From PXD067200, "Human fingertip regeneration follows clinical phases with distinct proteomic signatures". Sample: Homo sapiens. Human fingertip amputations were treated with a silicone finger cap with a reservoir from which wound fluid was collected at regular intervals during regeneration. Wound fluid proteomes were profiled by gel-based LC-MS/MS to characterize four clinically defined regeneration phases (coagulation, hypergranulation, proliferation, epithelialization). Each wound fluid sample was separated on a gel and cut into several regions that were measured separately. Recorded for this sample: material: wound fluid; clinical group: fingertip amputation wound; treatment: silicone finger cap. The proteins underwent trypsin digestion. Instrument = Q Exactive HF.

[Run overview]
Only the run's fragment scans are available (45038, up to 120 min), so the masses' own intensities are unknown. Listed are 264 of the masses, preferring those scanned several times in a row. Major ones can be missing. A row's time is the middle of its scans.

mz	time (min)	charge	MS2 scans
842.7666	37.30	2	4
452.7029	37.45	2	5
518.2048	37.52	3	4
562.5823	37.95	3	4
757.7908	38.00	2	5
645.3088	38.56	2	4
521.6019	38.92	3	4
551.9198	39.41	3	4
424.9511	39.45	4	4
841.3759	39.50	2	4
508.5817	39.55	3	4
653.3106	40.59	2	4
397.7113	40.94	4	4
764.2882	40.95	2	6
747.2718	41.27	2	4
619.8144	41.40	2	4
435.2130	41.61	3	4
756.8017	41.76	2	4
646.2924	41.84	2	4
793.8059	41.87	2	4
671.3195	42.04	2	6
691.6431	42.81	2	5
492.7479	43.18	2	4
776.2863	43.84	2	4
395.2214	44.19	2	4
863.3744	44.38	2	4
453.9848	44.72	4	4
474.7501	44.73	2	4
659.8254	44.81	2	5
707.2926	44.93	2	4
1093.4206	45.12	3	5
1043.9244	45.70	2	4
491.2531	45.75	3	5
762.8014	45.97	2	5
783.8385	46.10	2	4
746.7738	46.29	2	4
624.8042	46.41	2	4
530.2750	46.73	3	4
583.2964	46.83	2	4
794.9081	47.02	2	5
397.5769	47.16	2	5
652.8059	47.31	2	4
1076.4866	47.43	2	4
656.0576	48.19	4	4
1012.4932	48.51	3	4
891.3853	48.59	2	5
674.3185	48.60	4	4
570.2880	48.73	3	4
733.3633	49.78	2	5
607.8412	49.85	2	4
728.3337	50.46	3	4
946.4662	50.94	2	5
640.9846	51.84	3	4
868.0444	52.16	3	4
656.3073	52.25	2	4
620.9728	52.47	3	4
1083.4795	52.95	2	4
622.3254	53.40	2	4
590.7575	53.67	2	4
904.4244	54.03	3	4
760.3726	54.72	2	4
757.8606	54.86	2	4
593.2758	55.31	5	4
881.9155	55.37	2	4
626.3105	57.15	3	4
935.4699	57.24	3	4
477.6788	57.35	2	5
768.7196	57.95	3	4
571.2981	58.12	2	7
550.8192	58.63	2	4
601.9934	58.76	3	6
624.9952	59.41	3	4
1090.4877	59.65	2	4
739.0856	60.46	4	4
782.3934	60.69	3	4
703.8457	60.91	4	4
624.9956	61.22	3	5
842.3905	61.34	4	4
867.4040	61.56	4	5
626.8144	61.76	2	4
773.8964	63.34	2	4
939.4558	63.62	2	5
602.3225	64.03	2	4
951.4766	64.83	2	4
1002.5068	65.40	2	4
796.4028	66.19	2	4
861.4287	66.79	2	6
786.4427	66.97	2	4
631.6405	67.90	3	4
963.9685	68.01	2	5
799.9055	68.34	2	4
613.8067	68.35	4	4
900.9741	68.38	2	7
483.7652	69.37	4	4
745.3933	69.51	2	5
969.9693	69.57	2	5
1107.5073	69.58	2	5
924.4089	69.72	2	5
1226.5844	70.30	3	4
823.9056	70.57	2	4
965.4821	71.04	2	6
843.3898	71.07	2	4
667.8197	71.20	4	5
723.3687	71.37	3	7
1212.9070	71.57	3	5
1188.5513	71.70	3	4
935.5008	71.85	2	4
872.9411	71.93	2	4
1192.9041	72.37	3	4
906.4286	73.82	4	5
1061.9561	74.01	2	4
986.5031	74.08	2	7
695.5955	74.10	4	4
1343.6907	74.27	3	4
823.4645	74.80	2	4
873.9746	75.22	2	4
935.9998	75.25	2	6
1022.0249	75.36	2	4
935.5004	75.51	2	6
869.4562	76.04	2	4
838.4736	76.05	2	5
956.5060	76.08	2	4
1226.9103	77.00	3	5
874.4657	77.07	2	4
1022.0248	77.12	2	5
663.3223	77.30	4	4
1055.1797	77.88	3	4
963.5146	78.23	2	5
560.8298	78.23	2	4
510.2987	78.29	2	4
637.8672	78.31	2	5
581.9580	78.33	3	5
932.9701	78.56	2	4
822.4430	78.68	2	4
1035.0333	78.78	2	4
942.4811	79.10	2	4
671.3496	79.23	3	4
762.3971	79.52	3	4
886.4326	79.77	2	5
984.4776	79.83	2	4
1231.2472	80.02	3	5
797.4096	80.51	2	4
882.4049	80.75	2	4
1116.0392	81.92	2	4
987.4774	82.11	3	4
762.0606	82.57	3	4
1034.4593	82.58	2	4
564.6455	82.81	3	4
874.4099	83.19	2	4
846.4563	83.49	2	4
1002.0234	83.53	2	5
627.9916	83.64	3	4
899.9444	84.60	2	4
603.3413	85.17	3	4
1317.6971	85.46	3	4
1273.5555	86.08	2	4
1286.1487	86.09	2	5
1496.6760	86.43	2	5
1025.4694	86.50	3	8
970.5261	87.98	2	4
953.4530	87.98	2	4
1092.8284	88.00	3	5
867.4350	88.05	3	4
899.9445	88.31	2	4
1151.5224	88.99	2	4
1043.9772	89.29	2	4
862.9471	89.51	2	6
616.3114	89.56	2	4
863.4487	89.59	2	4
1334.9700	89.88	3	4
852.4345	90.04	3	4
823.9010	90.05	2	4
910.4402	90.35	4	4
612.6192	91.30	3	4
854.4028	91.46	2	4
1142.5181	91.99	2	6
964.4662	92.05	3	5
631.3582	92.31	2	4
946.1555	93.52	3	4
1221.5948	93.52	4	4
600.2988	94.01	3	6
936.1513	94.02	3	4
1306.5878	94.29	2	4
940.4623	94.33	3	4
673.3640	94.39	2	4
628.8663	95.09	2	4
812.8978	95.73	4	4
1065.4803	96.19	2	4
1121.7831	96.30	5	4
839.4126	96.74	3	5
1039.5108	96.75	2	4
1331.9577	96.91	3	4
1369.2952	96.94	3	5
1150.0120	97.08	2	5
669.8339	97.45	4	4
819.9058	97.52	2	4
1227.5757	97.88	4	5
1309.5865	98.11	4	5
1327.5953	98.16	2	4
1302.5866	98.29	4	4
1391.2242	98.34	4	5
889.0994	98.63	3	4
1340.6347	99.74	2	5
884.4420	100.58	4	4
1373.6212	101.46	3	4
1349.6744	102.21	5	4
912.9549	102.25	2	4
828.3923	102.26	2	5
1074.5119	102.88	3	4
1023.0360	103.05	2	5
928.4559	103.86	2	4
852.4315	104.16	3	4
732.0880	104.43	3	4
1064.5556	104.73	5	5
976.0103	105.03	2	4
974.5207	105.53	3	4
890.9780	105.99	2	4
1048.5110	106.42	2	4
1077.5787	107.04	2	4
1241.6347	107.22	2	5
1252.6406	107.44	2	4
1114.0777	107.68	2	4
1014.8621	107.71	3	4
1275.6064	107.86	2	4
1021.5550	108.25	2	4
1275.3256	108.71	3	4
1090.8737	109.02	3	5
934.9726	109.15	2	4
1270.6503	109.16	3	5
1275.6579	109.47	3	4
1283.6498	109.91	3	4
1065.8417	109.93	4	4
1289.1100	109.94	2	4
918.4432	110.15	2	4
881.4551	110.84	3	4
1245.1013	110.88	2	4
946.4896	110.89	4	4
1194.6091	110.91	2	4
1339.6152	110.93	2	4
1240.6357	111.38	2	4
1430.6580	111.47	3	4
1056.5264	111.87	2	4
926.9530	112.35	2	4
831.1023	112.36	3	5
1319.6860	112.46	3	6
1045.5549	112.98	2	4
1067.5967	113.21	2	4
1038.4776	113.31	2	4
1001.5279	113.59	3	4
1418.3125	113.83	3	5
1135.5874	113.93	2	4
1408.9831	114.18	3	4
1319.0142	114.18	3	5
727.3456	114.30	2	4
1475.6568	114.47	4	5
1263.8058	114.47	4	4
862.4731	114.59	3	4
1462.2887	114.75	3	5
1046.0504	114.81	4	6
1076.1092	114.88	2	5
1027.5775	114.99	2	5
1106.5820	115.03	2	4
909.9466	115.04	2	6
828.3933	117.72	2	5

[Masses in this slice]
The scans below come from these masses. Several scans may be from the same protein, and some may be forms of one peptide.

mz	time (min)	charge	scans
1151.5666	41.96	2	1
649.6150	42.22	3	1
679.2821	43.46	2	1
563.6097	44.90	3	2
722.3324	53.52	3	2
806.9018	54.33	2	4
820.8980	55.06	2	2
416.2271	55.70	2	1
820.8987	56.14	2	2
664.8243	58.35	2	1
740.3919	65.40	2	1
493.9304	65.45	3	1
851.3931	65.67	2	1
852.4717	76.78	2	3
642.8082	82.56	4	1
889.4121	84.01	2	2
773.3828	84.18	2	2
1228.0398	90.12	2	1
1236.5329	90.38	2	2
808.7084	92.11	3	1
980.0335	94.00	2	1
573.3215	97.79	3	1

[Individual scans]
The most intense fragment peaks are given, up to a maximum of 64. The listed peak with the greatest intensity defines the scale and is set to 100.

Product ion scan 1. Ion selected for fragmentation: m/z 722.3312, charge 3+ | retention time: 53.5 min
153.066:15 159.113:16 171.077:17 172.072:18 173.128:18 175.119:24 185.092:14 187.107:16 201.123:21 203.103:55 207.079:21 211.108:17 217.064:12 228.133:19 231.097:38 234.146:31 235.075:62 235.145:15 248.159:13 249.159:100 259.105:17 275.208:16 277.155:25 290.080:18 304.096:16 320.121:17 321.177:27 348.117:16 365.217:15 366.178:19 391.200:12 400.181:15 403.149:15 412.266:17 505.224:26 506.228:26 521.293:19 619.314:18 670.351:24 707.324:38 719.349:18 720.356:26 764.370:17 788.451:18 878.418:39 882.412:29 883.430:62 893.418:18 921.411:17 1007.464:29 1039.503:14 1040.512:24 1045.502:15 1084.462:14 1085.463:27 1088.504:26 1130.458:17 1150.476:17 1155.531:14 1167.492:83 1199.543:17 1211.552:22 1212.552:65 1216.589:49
Putative peptide: M[+15.9949]SSYAFFVQTC[+57.0215]R[+0.9840]EEHKK
Probability correct: 40%
From: High mobility group protein B2 (HMGB2, P26583) (or a close relative), if the peptide is right
Labelled peaks: y2 at 275.21, y3 at 412.27, y5 at 670.35, y8 at 1088.50, b2 at 235.08, y9-NH3 at 1199.54, b2-CH4SO at 171.08, b2-H2O at 217.06, b3-H2O at 304.10, a2 at 207.08

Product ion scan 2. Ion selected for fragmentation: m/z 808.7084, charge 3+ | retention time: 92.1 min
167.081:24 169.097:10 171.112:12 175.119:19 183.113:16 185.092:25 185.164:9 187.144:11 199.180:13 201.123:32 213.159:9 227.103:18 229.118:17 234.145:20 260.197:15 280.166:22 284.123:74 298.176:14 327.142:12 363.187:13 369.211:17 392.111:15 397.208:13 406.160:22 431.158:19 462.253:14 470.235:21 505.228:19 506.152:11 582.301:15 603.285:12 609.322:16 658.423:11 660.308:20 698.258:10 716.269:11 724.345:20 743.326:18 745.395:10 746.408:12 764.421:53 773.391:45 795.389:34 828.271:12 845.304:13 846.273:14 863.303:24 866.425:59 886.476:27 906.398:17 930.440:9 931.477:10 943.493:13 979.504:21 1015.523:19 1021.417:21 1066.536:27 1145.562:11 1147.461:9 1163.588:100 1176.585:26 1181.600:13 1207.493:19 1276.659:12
Putative peptide: [+26.0157]-HYYIGIIETTWDYASDHGEK
Probability correct: 75%
From: Ceruloplasmin (CP, P00450), if the peptide is right
Labelled peaks: y4 at 470.24, y7 at 743.33, y8 at 906.40, y9 at 1021.42, y10 at 1207.49, b2 at 327.14, b4 at 603.29, b5 at 660.31, b6 at 773.39, b7 at 886.48, b8 at 1015.52, b10(2+) at 609.32, y4-NH3(2+) at 227.10, y5-H2O(2+) at 284.12, a6 at 745.40

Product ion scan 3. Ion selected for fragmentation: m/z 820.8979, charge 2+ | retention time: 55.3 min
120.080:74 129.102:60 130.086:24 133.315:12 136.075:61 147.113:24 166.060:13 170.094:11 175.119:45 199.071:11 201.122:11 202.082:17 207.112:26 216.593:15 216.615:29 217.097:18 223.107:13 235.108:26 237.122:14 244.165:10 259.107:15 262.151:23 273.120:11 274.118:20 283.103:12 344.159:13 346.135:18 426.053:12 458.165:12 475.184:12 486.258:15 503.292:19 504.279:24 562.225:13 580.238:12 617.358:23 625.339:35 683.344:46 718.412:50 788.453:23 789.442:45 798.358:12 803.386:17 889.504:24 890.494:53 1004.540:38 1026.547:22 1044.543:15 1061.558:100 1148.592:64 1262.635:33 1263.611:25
Putative peptide: FSGSNSGNTATLT[+27.9949]ISR
Probability correct: 60%
Alternative assignments: FSGSNSGNTATLTIS[+27.9949]R 30%
The fragments leave the site open.
From: Immunoglobulin lambda variable 3-9 (IGLV3-9, A0A075B6K5) (or a close relative)
Labelled peaks under the best match: y1 at 175.12, y2 at 262.15, y4 at 504.28, y5 at 617.36, y6 at 718.41, y7 at 789.44, y8 at 890.49, y9 at 1004.54, y10 at 1061.56, y11 at 1148.59, y12 at 1262.64, b2 at 235.11, b6 at 580.24, y10-NH3 at 1044.54, b2-H2O at 217.10, b3-H2O at 274.12, b6-H2O at 562.23, a2 at 207.11, internal IS at 201.12, internal SN at 202.08, internal GNT at 273.12, internal GNTA at 344.16, internal SGSN at 346.14, imm(F) at 120.08

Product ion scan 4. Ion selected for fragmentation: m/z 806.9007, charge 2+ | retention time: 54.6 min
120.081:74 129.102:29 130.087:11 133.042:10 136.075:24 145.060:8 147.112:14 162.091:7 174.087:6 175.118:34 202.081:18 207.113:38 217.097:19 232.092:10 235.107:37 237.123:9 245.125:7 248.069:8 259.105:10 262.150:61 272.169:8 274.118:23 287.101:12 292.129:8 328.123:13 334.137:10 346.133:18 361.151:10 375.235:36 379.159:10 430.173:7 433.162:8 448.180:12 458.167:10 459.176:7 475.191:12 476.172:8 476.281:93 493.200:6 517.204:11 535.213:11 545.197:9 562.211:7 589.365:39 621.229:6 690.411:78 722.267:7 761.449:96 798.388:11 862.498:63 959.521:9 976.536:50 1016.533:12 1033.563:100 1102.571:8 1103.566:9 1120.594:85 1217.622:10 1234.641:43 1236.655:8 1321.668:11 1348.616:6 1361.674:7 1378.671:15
Putative peptide: FSGSNSGNTATLTISR
Probability correct: 99%
From: Immunoglobulin lambda variable 3-9 (IGLV3-9, A0A075B6K5) (or a close relative)
Labelled peaks: y1 at 175.12, y2 at 262.15, y3 at 375.24, y4 at 476.28, y5 at 589.37, y6 at 690.41, y7 at 761.45, y8 at 862.50, y9 at 976.54, y10 at 1033.56, y11 at 1120.59, y12 at 1234.64, y13 at 1321.67, b2 at 235.11, b3 at 292.13, b4 at 379.16, b5 at 493.20, y2-NH3 at 245.13, y9-NH3 at 959.52, y10-NH3 at 1016.53, y11-H2O at 1102.57, y11-NH3 at 1103.57, y14-NH3 at 1361.67, b2-H2O at 217.10, b3-H2O at 274.12, b4-H2O at 361.15, b5-H2O at 475.19, b5-NH3 at 476.17, a2 at 207.11, prec-NH3(2+) at 798.39, internal SG at 145.06, internal SN-CO at 174.09, internal SN at 202.08, internal SGS at 232.09, internal GSN at 259.11, internal SGSN at 346.13, imm(F) at 120.08

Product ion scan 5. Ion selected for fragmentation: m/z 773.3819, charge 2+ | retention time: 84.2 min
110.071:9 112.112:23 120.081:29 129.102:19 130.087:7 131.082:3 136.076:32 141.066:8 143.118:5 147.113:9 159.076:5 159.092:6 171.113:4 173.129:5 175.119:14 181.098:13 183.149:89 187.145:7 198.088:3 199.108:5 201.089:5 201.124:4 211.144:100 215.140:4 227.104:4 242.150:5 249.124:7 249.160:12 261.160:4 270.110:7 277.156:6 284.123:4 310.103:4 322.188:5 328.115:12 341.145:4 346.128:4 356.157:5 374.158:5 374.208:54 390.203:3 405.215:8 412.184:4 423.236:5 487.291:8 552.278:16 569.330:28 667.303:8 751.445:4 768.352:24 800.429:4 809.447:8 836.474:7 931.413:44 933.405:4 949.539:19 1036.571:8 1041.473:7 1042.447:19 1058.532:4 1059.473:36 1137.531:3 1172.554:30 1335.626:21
Putative peptide: [+26.0157]-ALYLQYTDETFR
Probability correct: 85%
From: Ceruloplasmin (CP, P00450)
Labelled peaks: y1 at 175.12, y2 at 322.19, y3 at 423.24, y4 at 552.28, y5 at 667.30, y6 at 768.35, y7 at 931.41, y8 at 1059.47, y9 at 1172.55, y10 at 1335.63, b2 at 211.14, b3 at 374.21, b4 at 487.29, y8-H2O at 1041.47, y8-NH3 at 1042.45, a2 at 183.15, internal LQ at 242.15, internal TF at 249.12, internal LY-CO at 249.16, internal LY at 277.16, internal YLQ at 405.22, imm(F) at 120.08, imm(Y) at 136.08

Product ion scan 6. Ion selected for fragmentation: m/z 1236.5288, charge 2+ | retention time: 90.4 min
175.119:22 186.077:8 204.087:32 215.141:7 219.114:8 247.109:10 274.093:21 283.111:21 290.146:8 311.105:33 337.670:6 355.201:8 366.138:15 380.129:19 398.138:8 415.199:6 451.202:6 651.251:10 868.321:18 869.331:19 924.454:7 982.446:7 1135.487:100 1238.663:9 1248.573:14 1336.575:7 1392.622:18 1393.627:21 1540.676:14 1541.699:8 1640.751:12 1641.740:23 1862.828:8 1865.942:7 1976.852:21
Putative peptide: M[+15.9949]YSVN[+0.9840]GYTFGSLPGLSMC[+57.0215]AEDR
Probability correct: 40%
From: Ceruloplasmin (CP, P00450), if the peptide is right
Labelled peaks: y1 at 175.12, y2 at 290.15, y7 at 868.32, y10 at 1135.49, y11 at 1248.57, y13 at 1392.62, y15 at 1640.75, b2 at 311.11, b3 at 398.14, b2-CH4SO at 247.11, b3-H2O at 380.13, b6-H2O at 651.25, a2 at 283.11, y7 13C at 869.33, y13 13C at 1393.63, y15 13C at 1641.74

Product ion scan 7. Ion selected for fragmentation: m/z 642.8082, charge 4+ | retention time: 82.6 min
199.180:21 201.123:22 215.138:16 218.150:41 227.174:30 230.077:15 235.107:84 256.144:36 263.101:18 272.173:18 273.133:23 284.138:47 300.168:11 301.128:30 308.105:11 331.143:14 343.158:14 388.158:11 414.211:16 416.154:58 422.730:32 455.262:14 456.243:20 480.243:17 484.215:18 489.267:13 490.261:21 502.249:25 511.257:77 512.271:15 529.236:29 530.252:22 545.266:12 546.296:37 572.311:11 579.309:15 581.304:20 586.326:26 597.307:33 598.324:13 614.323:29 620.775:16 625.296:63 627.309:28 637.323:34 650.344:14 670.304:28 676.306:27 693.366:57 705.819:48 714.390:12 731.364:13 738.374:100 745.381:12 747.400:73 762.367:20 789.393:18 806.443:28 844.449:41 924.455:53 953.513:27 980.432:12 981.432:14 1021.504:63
Putative peptide: not identified

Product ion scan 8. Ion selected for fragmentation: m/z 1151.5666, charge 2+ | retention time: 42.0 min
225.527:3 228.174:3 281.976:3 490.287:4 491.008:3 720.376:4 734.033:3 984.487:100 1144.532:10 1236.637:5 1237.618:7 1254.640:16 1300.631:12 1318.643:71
Putative peptide: unidentified

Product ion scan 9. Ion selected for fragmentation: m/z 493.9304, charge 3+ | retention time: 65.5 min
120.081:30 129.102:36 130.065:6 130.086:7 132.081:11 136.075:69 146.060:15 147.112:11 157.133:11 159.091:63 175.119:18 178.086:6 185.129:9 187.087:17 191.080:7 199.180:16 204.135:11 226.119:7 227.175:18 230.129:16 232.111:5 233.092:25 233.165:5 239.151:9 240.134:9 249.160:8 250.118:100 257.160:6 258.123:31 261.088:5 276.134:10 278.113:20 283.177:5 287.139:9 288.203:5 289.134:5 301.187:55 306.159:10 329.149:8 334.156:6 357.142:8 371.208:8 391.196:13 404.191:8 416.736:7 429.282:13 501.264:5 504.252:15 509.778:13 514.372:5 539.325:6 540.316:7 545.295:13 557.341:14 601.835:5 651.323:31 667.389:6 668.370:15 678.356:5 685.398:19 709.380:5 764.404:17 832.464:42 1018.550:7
Putative peptide: NYLAWFQQKPGK
Probability correct: 99%
From: Immunoglobulin kappa variable 1-16 (IGKV1-16, P04430) (or a close relative)
Labelled peaks: y1 at 147.11, y2 at 204.14, y3 at 301.19, y4 at 429.28, y5 at 557.34, y6 at 685.40, y7 at 832.46, y7(2+) at 416.74, y8 at 1018.55, y8(2+) at 509.78, y9(2+) at 545.30, y10(2+) at 601.84, b2 at 278.11, b3 at 391.20, y1-H2O at 129.10, y1-NH3 at 130.09, y3-H2O at 283.18, y5-NH3 at 540.32, y6-NH3 at 668.37, y8-NH3(2+) at 501.26, b2-NH3 at 261.09, a2 at 250.12, internal LA-CO at 157.13, internal LA at 185.13, internal AW-CO at 230.13, internal QK at 257.16, internal AW at 258.12, internal FQ at 276.13, internal WF-CO at 306.16, internal WF at 334.16, internal LAW at 371.21, internal FQQ at 404.19, imm(F) at 120.08, imm(Y) at 136.08, imm(W) at 159.09

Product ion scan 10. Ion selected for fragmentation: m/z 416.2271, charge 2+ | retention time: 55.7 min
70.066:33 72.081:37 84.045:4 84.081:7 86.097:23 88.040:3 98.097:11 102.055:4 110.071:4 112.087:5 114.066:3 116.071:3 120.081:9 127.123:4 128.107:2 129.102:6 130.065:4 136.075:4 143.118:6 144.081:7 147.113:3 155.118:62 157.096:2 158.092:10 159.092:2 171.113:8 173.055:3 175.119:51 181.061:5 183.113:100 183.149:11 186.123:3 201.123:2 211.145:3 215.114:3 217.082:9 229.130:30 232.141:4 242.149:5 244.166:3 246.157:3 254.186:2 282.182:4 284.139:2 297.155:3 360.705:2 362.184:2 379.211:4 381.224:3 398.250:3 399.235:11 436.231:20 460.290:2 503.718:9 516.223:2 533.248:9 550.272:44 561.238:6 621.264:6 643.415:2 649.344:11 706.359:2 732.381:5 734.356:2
Putative peptide: [+26.0157]-VGVNGFGR
Probability correct: 85%
From: Glyceraldehyde-3-phosphate dehydrogenase (GAPDH, P04406)
Labelled peaks: y1 at 175.12, y2 at 232.14, y3 at 379.21, y4 at 436.23, y5 at 550.27, y6 at 649.34, y7 at 706.36, b2 at 183.11, b3 at 282.18, y1-NH3 at 158.09, y2-NH3 at 215.11, y3-NH3 at 362.18, y5-NH3 at 533.25, a1 at 98.10, a2 at 155.12, a3 at 254.19, internal GV-CO at 129.10, internal GV at 157.10, imm(V) at 72.08, imm(R-NH3) at 112.09, imm(F) at 120.08

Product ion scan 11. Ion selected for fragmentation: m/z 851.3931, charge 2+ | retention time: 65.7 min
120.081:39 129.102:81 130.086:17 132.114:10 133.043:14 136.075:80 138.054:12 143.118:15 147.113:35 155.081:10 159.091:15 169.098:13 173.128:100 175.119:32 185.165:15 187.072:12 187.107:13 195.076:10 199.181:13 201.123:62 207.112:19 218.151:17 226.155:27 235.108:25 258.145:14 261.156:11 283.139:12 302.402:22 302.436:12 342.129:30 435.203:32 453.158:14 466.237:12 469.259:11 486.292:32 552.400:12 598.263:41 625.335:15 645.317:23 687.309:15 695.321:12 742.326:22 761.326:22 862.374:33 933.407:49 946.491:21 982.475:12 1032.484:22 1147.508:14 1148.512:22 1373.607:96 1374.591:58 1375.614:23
Putative peptide: SLQPEDVATYYC[+57.0215]QK
Probability correct: 99%
From: Immunoglobulin kappa variable 1-27 (IGKV1-27, A0A075B6S5)
Labelled peaks: y1 at 147.11, y3 at 435.20, y4 at 598.26, y5 at 761.33, y6 at 862.37, y7 at 933.41, y8 at 1032.48, y9 at 1147.51, y11 at 1373.61, y11(2+) at 687.31, b2 at 201.12, y1-H2O at 129.10, y1-NH3 at 130.09, y2-NH3 at 258.15, y12-H2O(2+) at 742.33, a2 at 173.13, internal PED at 342.13, imm(C(cam)) at 133.04, imm(Y) at 136.08

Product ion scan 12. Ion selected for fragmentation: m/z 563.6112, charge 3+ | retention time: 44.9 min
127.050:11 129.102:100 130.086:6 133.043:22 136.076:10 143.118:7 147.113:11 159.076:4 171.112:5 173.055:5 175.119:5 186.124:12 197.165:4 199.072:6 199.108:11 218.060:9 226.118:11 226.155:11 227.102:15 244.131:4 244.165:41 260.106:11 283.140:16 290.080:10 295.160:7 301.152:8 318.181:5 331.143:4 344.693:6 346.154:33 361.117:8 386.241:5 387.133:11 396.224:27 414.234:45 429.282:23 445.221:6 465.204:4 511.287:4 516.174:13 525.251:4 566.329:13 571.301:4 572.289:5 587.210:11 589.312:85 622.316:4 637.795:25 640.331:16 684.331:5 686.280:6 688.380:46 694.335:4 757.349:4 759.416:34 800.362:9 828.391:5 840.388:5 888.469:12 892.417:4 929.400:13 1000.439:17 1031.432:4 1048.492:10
Putative peptide: KAVDEEEEAVEERR
Probability correct: 90%
From: DNA polymerase theta (POLQ, O75417)
Labelled peaks: y1 at 175.12, y4 at 589.31, y4(2+) at 295.16, y5 at 688.38, y5(2+) at 344.69, y6 at 759.42, y7 at 888.47, b4 at 414.23, y4-H2O at 571.30, y4-NH3 at 572.29, b4-H2O at 396.22, b4-NH3(2+) at 199.11, a4 at 386.24

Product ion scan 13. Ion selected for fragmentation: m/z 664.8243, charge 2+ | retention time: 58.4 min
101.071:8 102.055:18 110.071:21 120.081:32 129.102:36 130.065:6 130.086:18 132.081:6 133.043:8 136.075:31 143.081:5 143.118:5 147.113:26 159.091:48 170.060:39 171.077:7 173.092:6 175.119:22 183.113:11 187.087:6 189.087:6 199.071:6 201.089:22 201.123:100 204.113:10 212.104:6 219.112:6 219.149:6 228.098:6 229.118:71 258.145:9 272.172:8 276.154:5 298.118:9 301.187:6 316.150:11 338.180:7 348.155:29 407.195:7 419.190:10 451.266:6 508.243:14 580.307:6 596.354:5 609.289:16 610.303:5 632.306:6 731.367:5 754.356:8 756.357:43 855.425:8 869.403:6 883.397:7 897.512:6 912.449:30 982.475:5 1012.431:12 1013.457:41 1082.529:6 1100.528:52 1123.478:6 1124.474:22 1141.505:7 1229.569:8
Putative peptide: VESTGVFTTMEK
Probability correct: 99%
From: Glyceraldehyde-3-phosphate dehydrogenase (GAPDH, P04406)
Labelled peaks: y1 at 147.11, y2 at 276.15, y3 at 407.20, y4 at 508.24, y5 at 609.29, y6 at 756.36, y7 at 855.43, y8 at 912.45, y10 at 1100.53, y11 at 1229.57, b2 at 229.12, b3 at 316.15, y1-H2O at 129.10, y1-NH3 at 130.09, y2-H2O at 258.15, a2 at 201.12, internal ST-H2O at 171.08, internal ST at 189.09, imm(E) at 102.06, imm(F) at 120.08

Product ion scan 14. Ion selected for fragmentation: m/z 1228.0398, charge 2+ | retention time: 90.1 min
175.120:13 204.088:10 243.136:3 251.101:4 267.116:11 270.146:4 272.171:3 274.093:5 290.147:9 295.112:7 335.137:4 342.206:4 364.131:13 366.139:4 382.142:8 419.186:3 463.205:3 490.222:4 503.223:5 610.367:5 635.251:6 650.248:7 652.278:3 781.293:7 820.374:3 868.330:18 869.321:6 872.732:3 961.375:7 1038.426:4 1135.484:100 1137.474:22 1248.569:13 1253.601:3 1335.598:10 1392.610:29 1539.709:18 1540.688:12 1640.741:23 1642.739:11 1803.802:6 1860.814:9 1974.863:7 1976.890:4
Putative peptide: MYSVNGYTFGSLPGLSMC[+57.0215]AEDR
Probability correct: 99%
From: Ceruloplasmin (CP, P00450)
Labelled peaks: y1 at 175.12, y2 at 290.15, y3 at 419.19, y4 at 490.22, y5 at 650.25, y6 at 781.29, y7 at 868.33, y9 at 1038.43, y10 at 1135.48, y11 at 1248.57, y12 at 1335.60, y13 at 1392.61, y14 at 1539.71, y15 at 1640.74, y16 at 1803.80, y17 at 1860.81, y18 at 1974.86, b2 at 295.11, b3 at 382.14, b6 at 652.28, b3-H2O at 364.13, b4-H2O at 463.21, b6-NH3 at 635.25, a2 at 267.12, internal YS at 251.10, internal NGY at 335.14

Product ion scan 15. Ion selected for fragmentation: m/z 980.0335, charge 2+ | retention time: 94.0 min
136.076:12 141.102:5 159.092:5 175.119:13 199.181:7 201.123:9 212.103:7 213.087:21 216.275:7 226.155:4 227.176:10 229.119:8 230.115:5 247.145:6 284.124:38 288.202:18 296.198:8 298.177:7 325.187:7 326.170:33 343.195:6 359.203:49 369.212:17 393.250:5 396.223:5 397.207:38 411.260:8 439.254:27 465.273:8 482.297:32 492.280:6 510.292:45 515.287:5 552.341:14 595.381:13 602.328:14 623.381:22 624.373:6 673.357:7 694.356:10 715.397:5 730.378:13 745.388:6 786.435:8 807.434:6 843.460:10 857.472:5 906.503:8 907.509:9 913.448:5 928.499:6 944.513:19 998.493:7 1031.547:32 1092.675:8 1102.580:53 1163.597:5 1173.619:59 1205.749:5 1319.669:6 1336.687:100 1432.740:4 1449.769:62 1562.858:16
Putative peptide: PEGLLLFAC[+57.0215]TIVDILER
Probability correct: 90%
From: 2-(3-amino-3-carboxypropyl)histidine synthase subunit 1 (DPH1, Q9BZG8)
Labelled peaks: y1 at 175.12, y11 at 1336.69, y12 at 1449.77, y13 at 1562.86, b3 at 284.12, b4 at 397.21, b5 at 510.29, b6 at 623.38, b10 at 1102.58, y11-NH3 at 1319.67, y12-NH3 at 1432.74, b5-H2O at 492.28, a4 at 369.21, a5 at 482.30, a6 at 595.38

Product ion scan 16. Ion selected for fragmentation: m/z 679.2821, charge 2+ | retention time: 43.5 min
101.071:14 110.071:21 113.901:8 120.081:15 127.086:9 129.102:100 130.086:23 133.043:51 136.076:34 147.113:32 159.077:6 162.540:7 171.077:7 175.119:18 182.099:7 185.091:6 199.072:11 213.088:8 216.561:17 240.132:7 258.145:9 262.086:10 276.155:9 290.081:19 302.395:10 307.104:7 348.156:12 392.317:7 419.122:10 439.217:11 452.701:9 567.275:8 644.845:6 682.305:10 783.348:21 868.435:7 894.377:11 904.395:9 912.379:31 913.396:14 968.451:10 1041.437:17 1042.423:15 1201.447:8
Putative peptide: GVC[+57.0215]EETS[+27.9949]GAYEK
Probability correct: 85%
From: Protein AMBP (AMBP, P02760)
Labelled peaks: y1 at 147.11, y2 at 276.16, y3 at 439.22, y5 at 567.28, y6 at 682.31, y7 at 783.35, y8 at 912.38, y9 at 1041.44, y10 at 1201.45, y1-NH3 at 130.09, y2-H2O at 258.15, y8-H2O at 894.38, a2 at 129.10, internal C[+57.0215]E-CO at 262.09, internal C[+57.0215]E at 290.08, internal C[+57.0215]EE at 419.12, imm(C(cam)) at 133.04, imm(Y) at 136.08

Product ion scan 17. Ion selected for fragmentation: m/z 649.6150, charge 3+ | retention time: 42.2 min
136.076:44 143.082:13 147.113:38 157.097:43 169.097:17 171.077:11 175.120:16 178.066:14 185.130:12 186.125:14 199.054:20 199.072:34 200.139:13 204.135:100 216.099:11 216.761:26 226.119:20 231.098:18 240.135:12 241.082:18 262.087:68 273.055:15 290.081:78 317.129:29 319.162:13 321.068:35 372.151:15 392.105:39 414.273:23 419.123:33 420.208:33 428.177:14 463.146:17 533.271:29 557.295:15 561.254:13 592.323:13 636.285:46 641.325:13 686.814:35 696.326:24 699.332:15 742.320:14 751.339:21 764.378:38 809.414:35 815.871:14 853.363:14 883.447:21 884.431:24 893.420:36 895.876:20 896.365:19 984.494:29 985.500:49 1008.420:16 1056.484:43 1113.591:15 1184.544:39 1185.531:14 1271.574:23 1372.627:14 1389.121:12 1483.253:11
Against scan 16, this peptide measures about 589.27 Da heavier. The peaks in common include scan 16's y1. Shifted by that mass: that scan's y6 to 1271.57 (y12 here), y7 to 1372.63 (y13 here).
Putative peptide: GVC[+57.0215]EETSGAYEKTDTDGK
Probability correct: 99%
From: Protein AMBP (AMBP, P02760)
Labelled peaks: y1 at 147.11, y2 at 204.14, y3 at 319.16, y4 at 420.21, y6 at 636.29, y7 at 764.38, y8 at 893.42, y9 at 1056.48, y11 at 1184.54, y12 at 1271.57, y13 at 1372.63, y13(2+) at 686.81, y14(2+) at 751.34, y16(2+) at 895.88, b2 at 157.10, b3 at 317.13, y2-H2O at 186.13, internal SGA at 216.10, internal C[+57.0215]EE at 419.12, imm(Y) at 136.08

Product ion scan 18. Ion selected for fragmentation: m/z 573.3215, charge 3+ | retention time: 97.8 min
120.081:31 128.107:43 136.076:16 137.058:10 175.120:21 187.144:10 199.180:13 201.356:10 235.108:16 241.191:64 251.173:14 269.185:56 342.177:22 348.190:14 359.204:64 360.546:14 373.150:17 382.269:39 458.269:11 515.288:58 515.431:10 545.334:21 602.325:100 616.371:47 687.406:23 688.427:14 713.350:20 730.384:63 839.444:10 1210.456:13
Putative peptide: [+42.0106]-LLIYAASTLQSGVPSR
Probability correct: 90%
From: Immunoglobulin kappa variable 1-27 (IGKV1-27, A0A075B6S5) (or a close relative)
Labelled peaks: y1 at 175.12, y3 at 359.20, y4 at 458.27, y5 at 515.29, y6 at 602.33, y7 at 730.38, b2 at 269.19, b3 at 382.27, b4 at 545.33, b5 at 616.37, b6 at 687.41, y3-NH3 at 342.18, y7-NH3 at 713.35, b2-H2O at 251.17, a1 at 128.11, a2 at 241.19, internal YA at 235.11, internal IYA at 348.19, imm(Y) at 136.08

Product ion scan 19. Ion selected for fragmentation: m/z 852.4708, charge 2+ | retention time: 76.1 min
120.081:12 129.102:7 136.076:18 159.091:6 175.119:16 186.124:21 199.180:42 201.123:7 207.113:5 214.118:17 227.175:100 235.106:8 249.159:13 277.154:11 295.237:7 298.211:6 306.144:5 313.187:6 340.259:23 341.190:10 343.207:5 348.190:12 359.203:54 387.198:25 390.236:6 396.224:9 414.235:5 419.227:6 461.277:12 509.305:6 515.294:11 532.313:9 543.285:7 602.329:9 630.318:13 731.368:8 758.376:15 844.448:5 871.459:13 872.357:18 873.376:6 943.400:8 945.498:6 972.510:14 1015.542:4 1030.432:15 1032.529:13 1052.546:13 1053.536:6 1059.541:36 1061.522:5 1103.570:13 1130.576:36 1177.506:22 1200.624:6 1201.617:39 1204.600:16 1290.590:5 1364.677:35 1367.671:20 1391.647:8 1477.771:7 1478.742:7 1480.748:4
Relative to scan 18, the neutral mass is about 14.02 Da lighter. Recurring here: scan 18's y1, y3 and y5.
Putative peptide: LLIYAASTLQS[+27.9949]GVPSR
Probability correct: 80%
Alternative assignments: LLIYAASTLQSGVPS[+27.9949]R 5%
The fragments leave the site open.
From: Immunoglobulin kappa variable 1-27 (IGKV1-27, A0A075B6S5) (or a close relative)
Labelled peaks under the best match: y1 at 175.12, y3 at 359.20, y5 at 515.29, y6 at 630.32, y7 at 758.38, y8 at 871.46, y9 at 972.51, y10 at 1059.54, y11 at 1130.58, y12 at 1201.62, y13 at 1364.68, y14 at 1477.77, b2 at 227.18, b3 at 340.26, y3-H2O at 341.19, a2 at 199.18, internal YA-CO at 207.11, internal YA at 235.11, internal IY-CO at 249.16, internal IY at 277.15, internal YAA at 306.14, internal IYA at 348.19, internal LIY at 390.24, internal IYAA at 419.23, internal LIYA at 461.28, imm(Y) at 136.08

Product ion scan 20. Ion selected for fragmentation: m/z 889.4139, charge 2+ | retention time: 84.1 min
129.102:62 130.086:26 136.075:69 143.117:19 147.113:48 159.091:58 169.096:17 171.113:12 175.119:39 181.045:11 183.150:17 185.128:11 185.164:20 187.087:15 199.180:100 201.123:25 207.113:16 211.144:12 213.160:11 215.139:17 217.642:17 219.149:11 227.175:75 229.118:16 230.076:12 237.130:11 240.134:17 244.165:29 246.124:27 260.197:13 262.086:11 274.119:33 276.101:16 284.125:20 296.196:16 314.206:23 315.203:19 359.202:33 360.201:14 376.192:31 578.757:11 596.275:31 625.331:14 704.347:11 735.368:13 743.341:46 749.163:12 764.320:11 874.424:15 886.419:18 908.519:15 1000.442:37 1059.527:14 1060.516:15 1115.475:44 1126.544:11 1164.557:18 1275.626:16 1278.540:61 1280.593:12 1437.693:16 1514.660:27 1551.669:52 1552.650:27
Putative peptide: LISWYDNE[+14.0157]FGYSNR
Probability correct: 90%
From: Glyceraldehyde-3-phosphate dehydrogenase (GAPDH, P04406)
Labelled peaks: y1 at 175.12, y3 at 376.19, y5 at 596.28, y6 at 743.34, y7 at 886.42, y8 at 1000.44, y9 at 1115.48, y10 at 1278.54, y12 at 1551.67, b2 at 227.18, b3 at 314.21, b3-H2O at 296.20, b7-H2O at 874.42, b9-H2O at 1164.56, a2 at 199.18, internal IS at 201.12, internal DN at 230.08, internal SW-CO at 246.12, internal SW at 274.12, imm(Y) at 136.08, imm(W) at 159.09

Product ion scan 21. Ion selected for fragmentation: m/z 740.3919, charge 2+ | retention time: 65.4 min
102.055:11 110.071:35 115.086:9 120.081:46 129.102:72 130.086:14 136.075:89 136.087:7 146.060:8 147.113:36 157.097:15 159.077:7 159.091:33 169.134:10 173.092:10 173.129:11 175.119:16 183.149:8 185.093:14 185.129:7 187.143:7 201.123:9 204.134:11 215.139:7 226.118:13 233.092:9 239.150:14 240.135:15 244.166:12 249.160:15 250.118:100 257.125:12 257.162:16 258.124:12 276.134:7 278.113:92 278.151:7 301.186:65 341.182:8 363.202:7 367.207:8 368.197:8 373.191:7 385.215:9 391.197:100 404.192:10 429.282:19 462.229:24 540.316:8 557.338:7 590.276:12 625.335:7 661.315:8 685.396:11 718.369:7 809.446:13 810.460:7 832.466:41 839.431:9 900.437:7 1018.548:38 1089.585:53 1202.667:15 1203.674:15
The same neutral mass as scan 9, at another charge and at about the same time. Shared peaks include that scan's y1, y2, y3, y4, y5, y6, y7 and y8.
Putative peptide: NYLAWFQQKPGK
Probability correct: 99%
From: Immunoglobulin kappa variable 1-16 (IGKV1-16, P04430) (or a close relative)
Labelled peaks: y1 at 147.11, y2 at 204.13, y3 at 301.19, y4 at 429.28, y5 at 557.34, y6 at 685.40, y7 at 832.47, y8 at 1018.55, y9 at 1089.59, y10 at 1202.67, b2 at 278.11, b3 at 391.20, b4 at 462.23, y1-H2O at 129.10, y1-NH3 at 130.09, y5-NH3 at 540.32, b3-H2O at 373.19, a2 at 250.12, a3 at 363.20, internal LA at 185.13, internal QQ at 257.13, internal QK at 257.16, internal AW at 258.12, internal FQ at 276.13, internal FQQ at 404.19, imm(F) at 120.08, imm(Y) at 136.08, imm(W) at 159.09, y10 13C at 1203.67

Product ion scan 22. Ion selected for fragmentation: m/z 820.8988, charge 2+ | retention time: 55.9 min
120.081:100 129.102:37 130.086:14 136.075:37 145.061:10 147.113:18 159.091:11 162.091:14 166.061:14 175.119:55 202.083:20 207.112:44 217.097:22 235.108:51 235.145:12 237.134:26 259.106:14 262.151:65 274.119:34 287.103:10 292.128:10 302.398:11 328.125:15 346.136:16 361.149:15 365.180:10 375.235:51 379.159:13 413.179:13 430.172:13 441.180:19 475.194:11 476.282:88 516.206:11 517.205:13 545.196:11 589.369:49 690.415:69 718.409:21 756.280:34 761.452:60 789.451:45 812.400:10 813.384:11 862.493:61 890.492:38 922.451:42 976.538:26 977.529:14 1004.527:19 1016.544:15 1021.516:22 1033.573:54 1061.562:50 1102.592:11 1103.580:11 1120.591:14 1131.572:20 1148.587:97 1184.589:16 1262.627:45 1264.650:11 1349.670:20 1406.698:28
Putative peptide: FSGSNS[+27.9949]GNTATLTISR
Probability correct: 50%
Alternative assignments: FSGSNSGNT[+27.9949]ATLTISR 30%; FSGSNSGNTAT[+27.9949]LTISR 10%
The fragments leave the site open.
From: Immunoglobulin lambda variable 3-9 (IGLV3-9, A0A075B6K5) (or a close relative)
Labelled peaks under the best match: y1 at 175.12, y2 at 262.15, y3 at 375.24, y4 at 476.28, y5 at 589.37, y6 at 690.42, y7 at 761.45, y8 at 862.49, y9 at 976.54, y10 at 1033.57, y11 at 1148.59, y12 at 1262.63, y13 at 1349.67, y14 at 1406.70, b2 at 235.11, b3 at 292.13, b4 at 379.16, y10-NH3 at 1016.54, y11-NH3 at 1131.57, b2-H2O at 217.10, b3-H2O at 274.12, b4-H2O at 361.15, b5-H2O at 475.19, a2 at 207.11, prec-NH3(2+) at 812.40, internal SG at 145.06, internal SN at 202.08, internal GSN at 259.11, internal SGSN at 346.14, imm(F) at 120.08

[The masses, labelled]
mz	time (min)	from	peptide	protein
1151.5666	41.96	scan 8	unknown	-
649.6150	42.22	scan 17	GVC[+57.0215]EETSGAYEKTDTDGK	AMBP
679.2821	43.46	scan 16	GVC[+57.0215]EETS[+27.9949]GAYEK	AMBP
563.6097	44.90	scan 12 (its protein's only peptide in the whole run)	KAVDEEEEAVEERR	POLQ (rests on one peptide)
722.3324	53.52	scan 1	M[+15.9949]SSYAFFVQTC[+57.0215]R[+0.9840]EEHKK (only a guess)	HMGB2 (or a close relative), if the peptide is right
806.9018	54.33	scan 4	FSGSNSGNTATLTISR	IGLV3-9 (or a close relative)
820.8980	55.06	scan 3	FSGSNSGNTATLT[+27.9949]ISR (site uncertain)	IGLV3-9 (or a close relative)
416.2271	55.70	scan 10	[+26.0157]-VGVNGFGR	GAPDH
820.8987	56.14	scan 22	FSGSNS[+27.9949]GNTATLTISR (site uncertain)	IGLV3-9 (or a close relative)
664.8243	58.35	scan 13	VESTGVFTTMEK	GAPDH
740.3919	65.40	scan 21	NYLAWFQQKPGK	IGKV1-16 (or a close relative)
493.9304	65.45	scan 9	NYLAWFQQKPGK	IGKV1-16 (or a close relative)
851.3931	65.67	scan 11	SLQPEDVATYYC[+57.0215]QK	IGKV1-27
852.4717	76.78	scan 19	LLIYAASTLQS[+27.9949]GVPSR (site uncertain)	IGKV1-27 (or a close relative)
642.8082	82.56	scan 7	unknown	-
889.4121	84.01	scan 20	LISWYDNE[+14.0157]FGYSNR	GAPDH
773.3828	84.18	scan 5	[+26.0157]-ALYLQYTDETFR	CP
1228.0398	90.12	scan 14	MYSVNGYTFGSLPGLSMC[+57.0215]AEDR	CP
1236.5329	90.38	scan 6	M[+15.9949]YSVN[+0.9840]GYTFGSLPGLSMC[+57.0215]AEDR (only a guess)	CP, if the peptide is right
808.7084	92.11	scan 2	[+26.0157]-HYYIGIIETTWDYASDHGEK (uncertain)	CP, if the peptide is right
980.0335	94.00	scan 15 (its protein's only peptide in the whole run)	PEGLLLFAC[+57.0215]TIVDILER	DPH1 (rests on one peptide)
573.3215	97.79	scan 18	[+42.0106]-LLIYAASTLQSGVPSR	IGKV1-27 (or a close relative)

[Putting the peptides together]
- Scans 5 and 14: 2 peptides of Ceruloplasmin (CP, P00450). These scans cover residues 70-81 and 259-280 of its 1065 residues. Scans 2 and 6 may belong here too.
- Scans 10, 13 and 20: 3 peptides of Glyceraldehyde-3-phosphate dehydrogenase (GAPDH, P04406). These scans cover residues 6-13, 96-107 and 310-323 of its 335 residues.
- Scans 11, 18 and 19: 2 peptides of Immunoglobulin kappa variable 1-27 (IGKV1-27, A0A075B6S5). These scans cover residues 68-83 and 99-112 of its 117 residues. 1 of the peptides could also come from a close relative.
- Scans 16 and 17: 2 peptides of Protein AMBP (AMBP, P02760). These scans cover residues 89-106 of its 352 residues.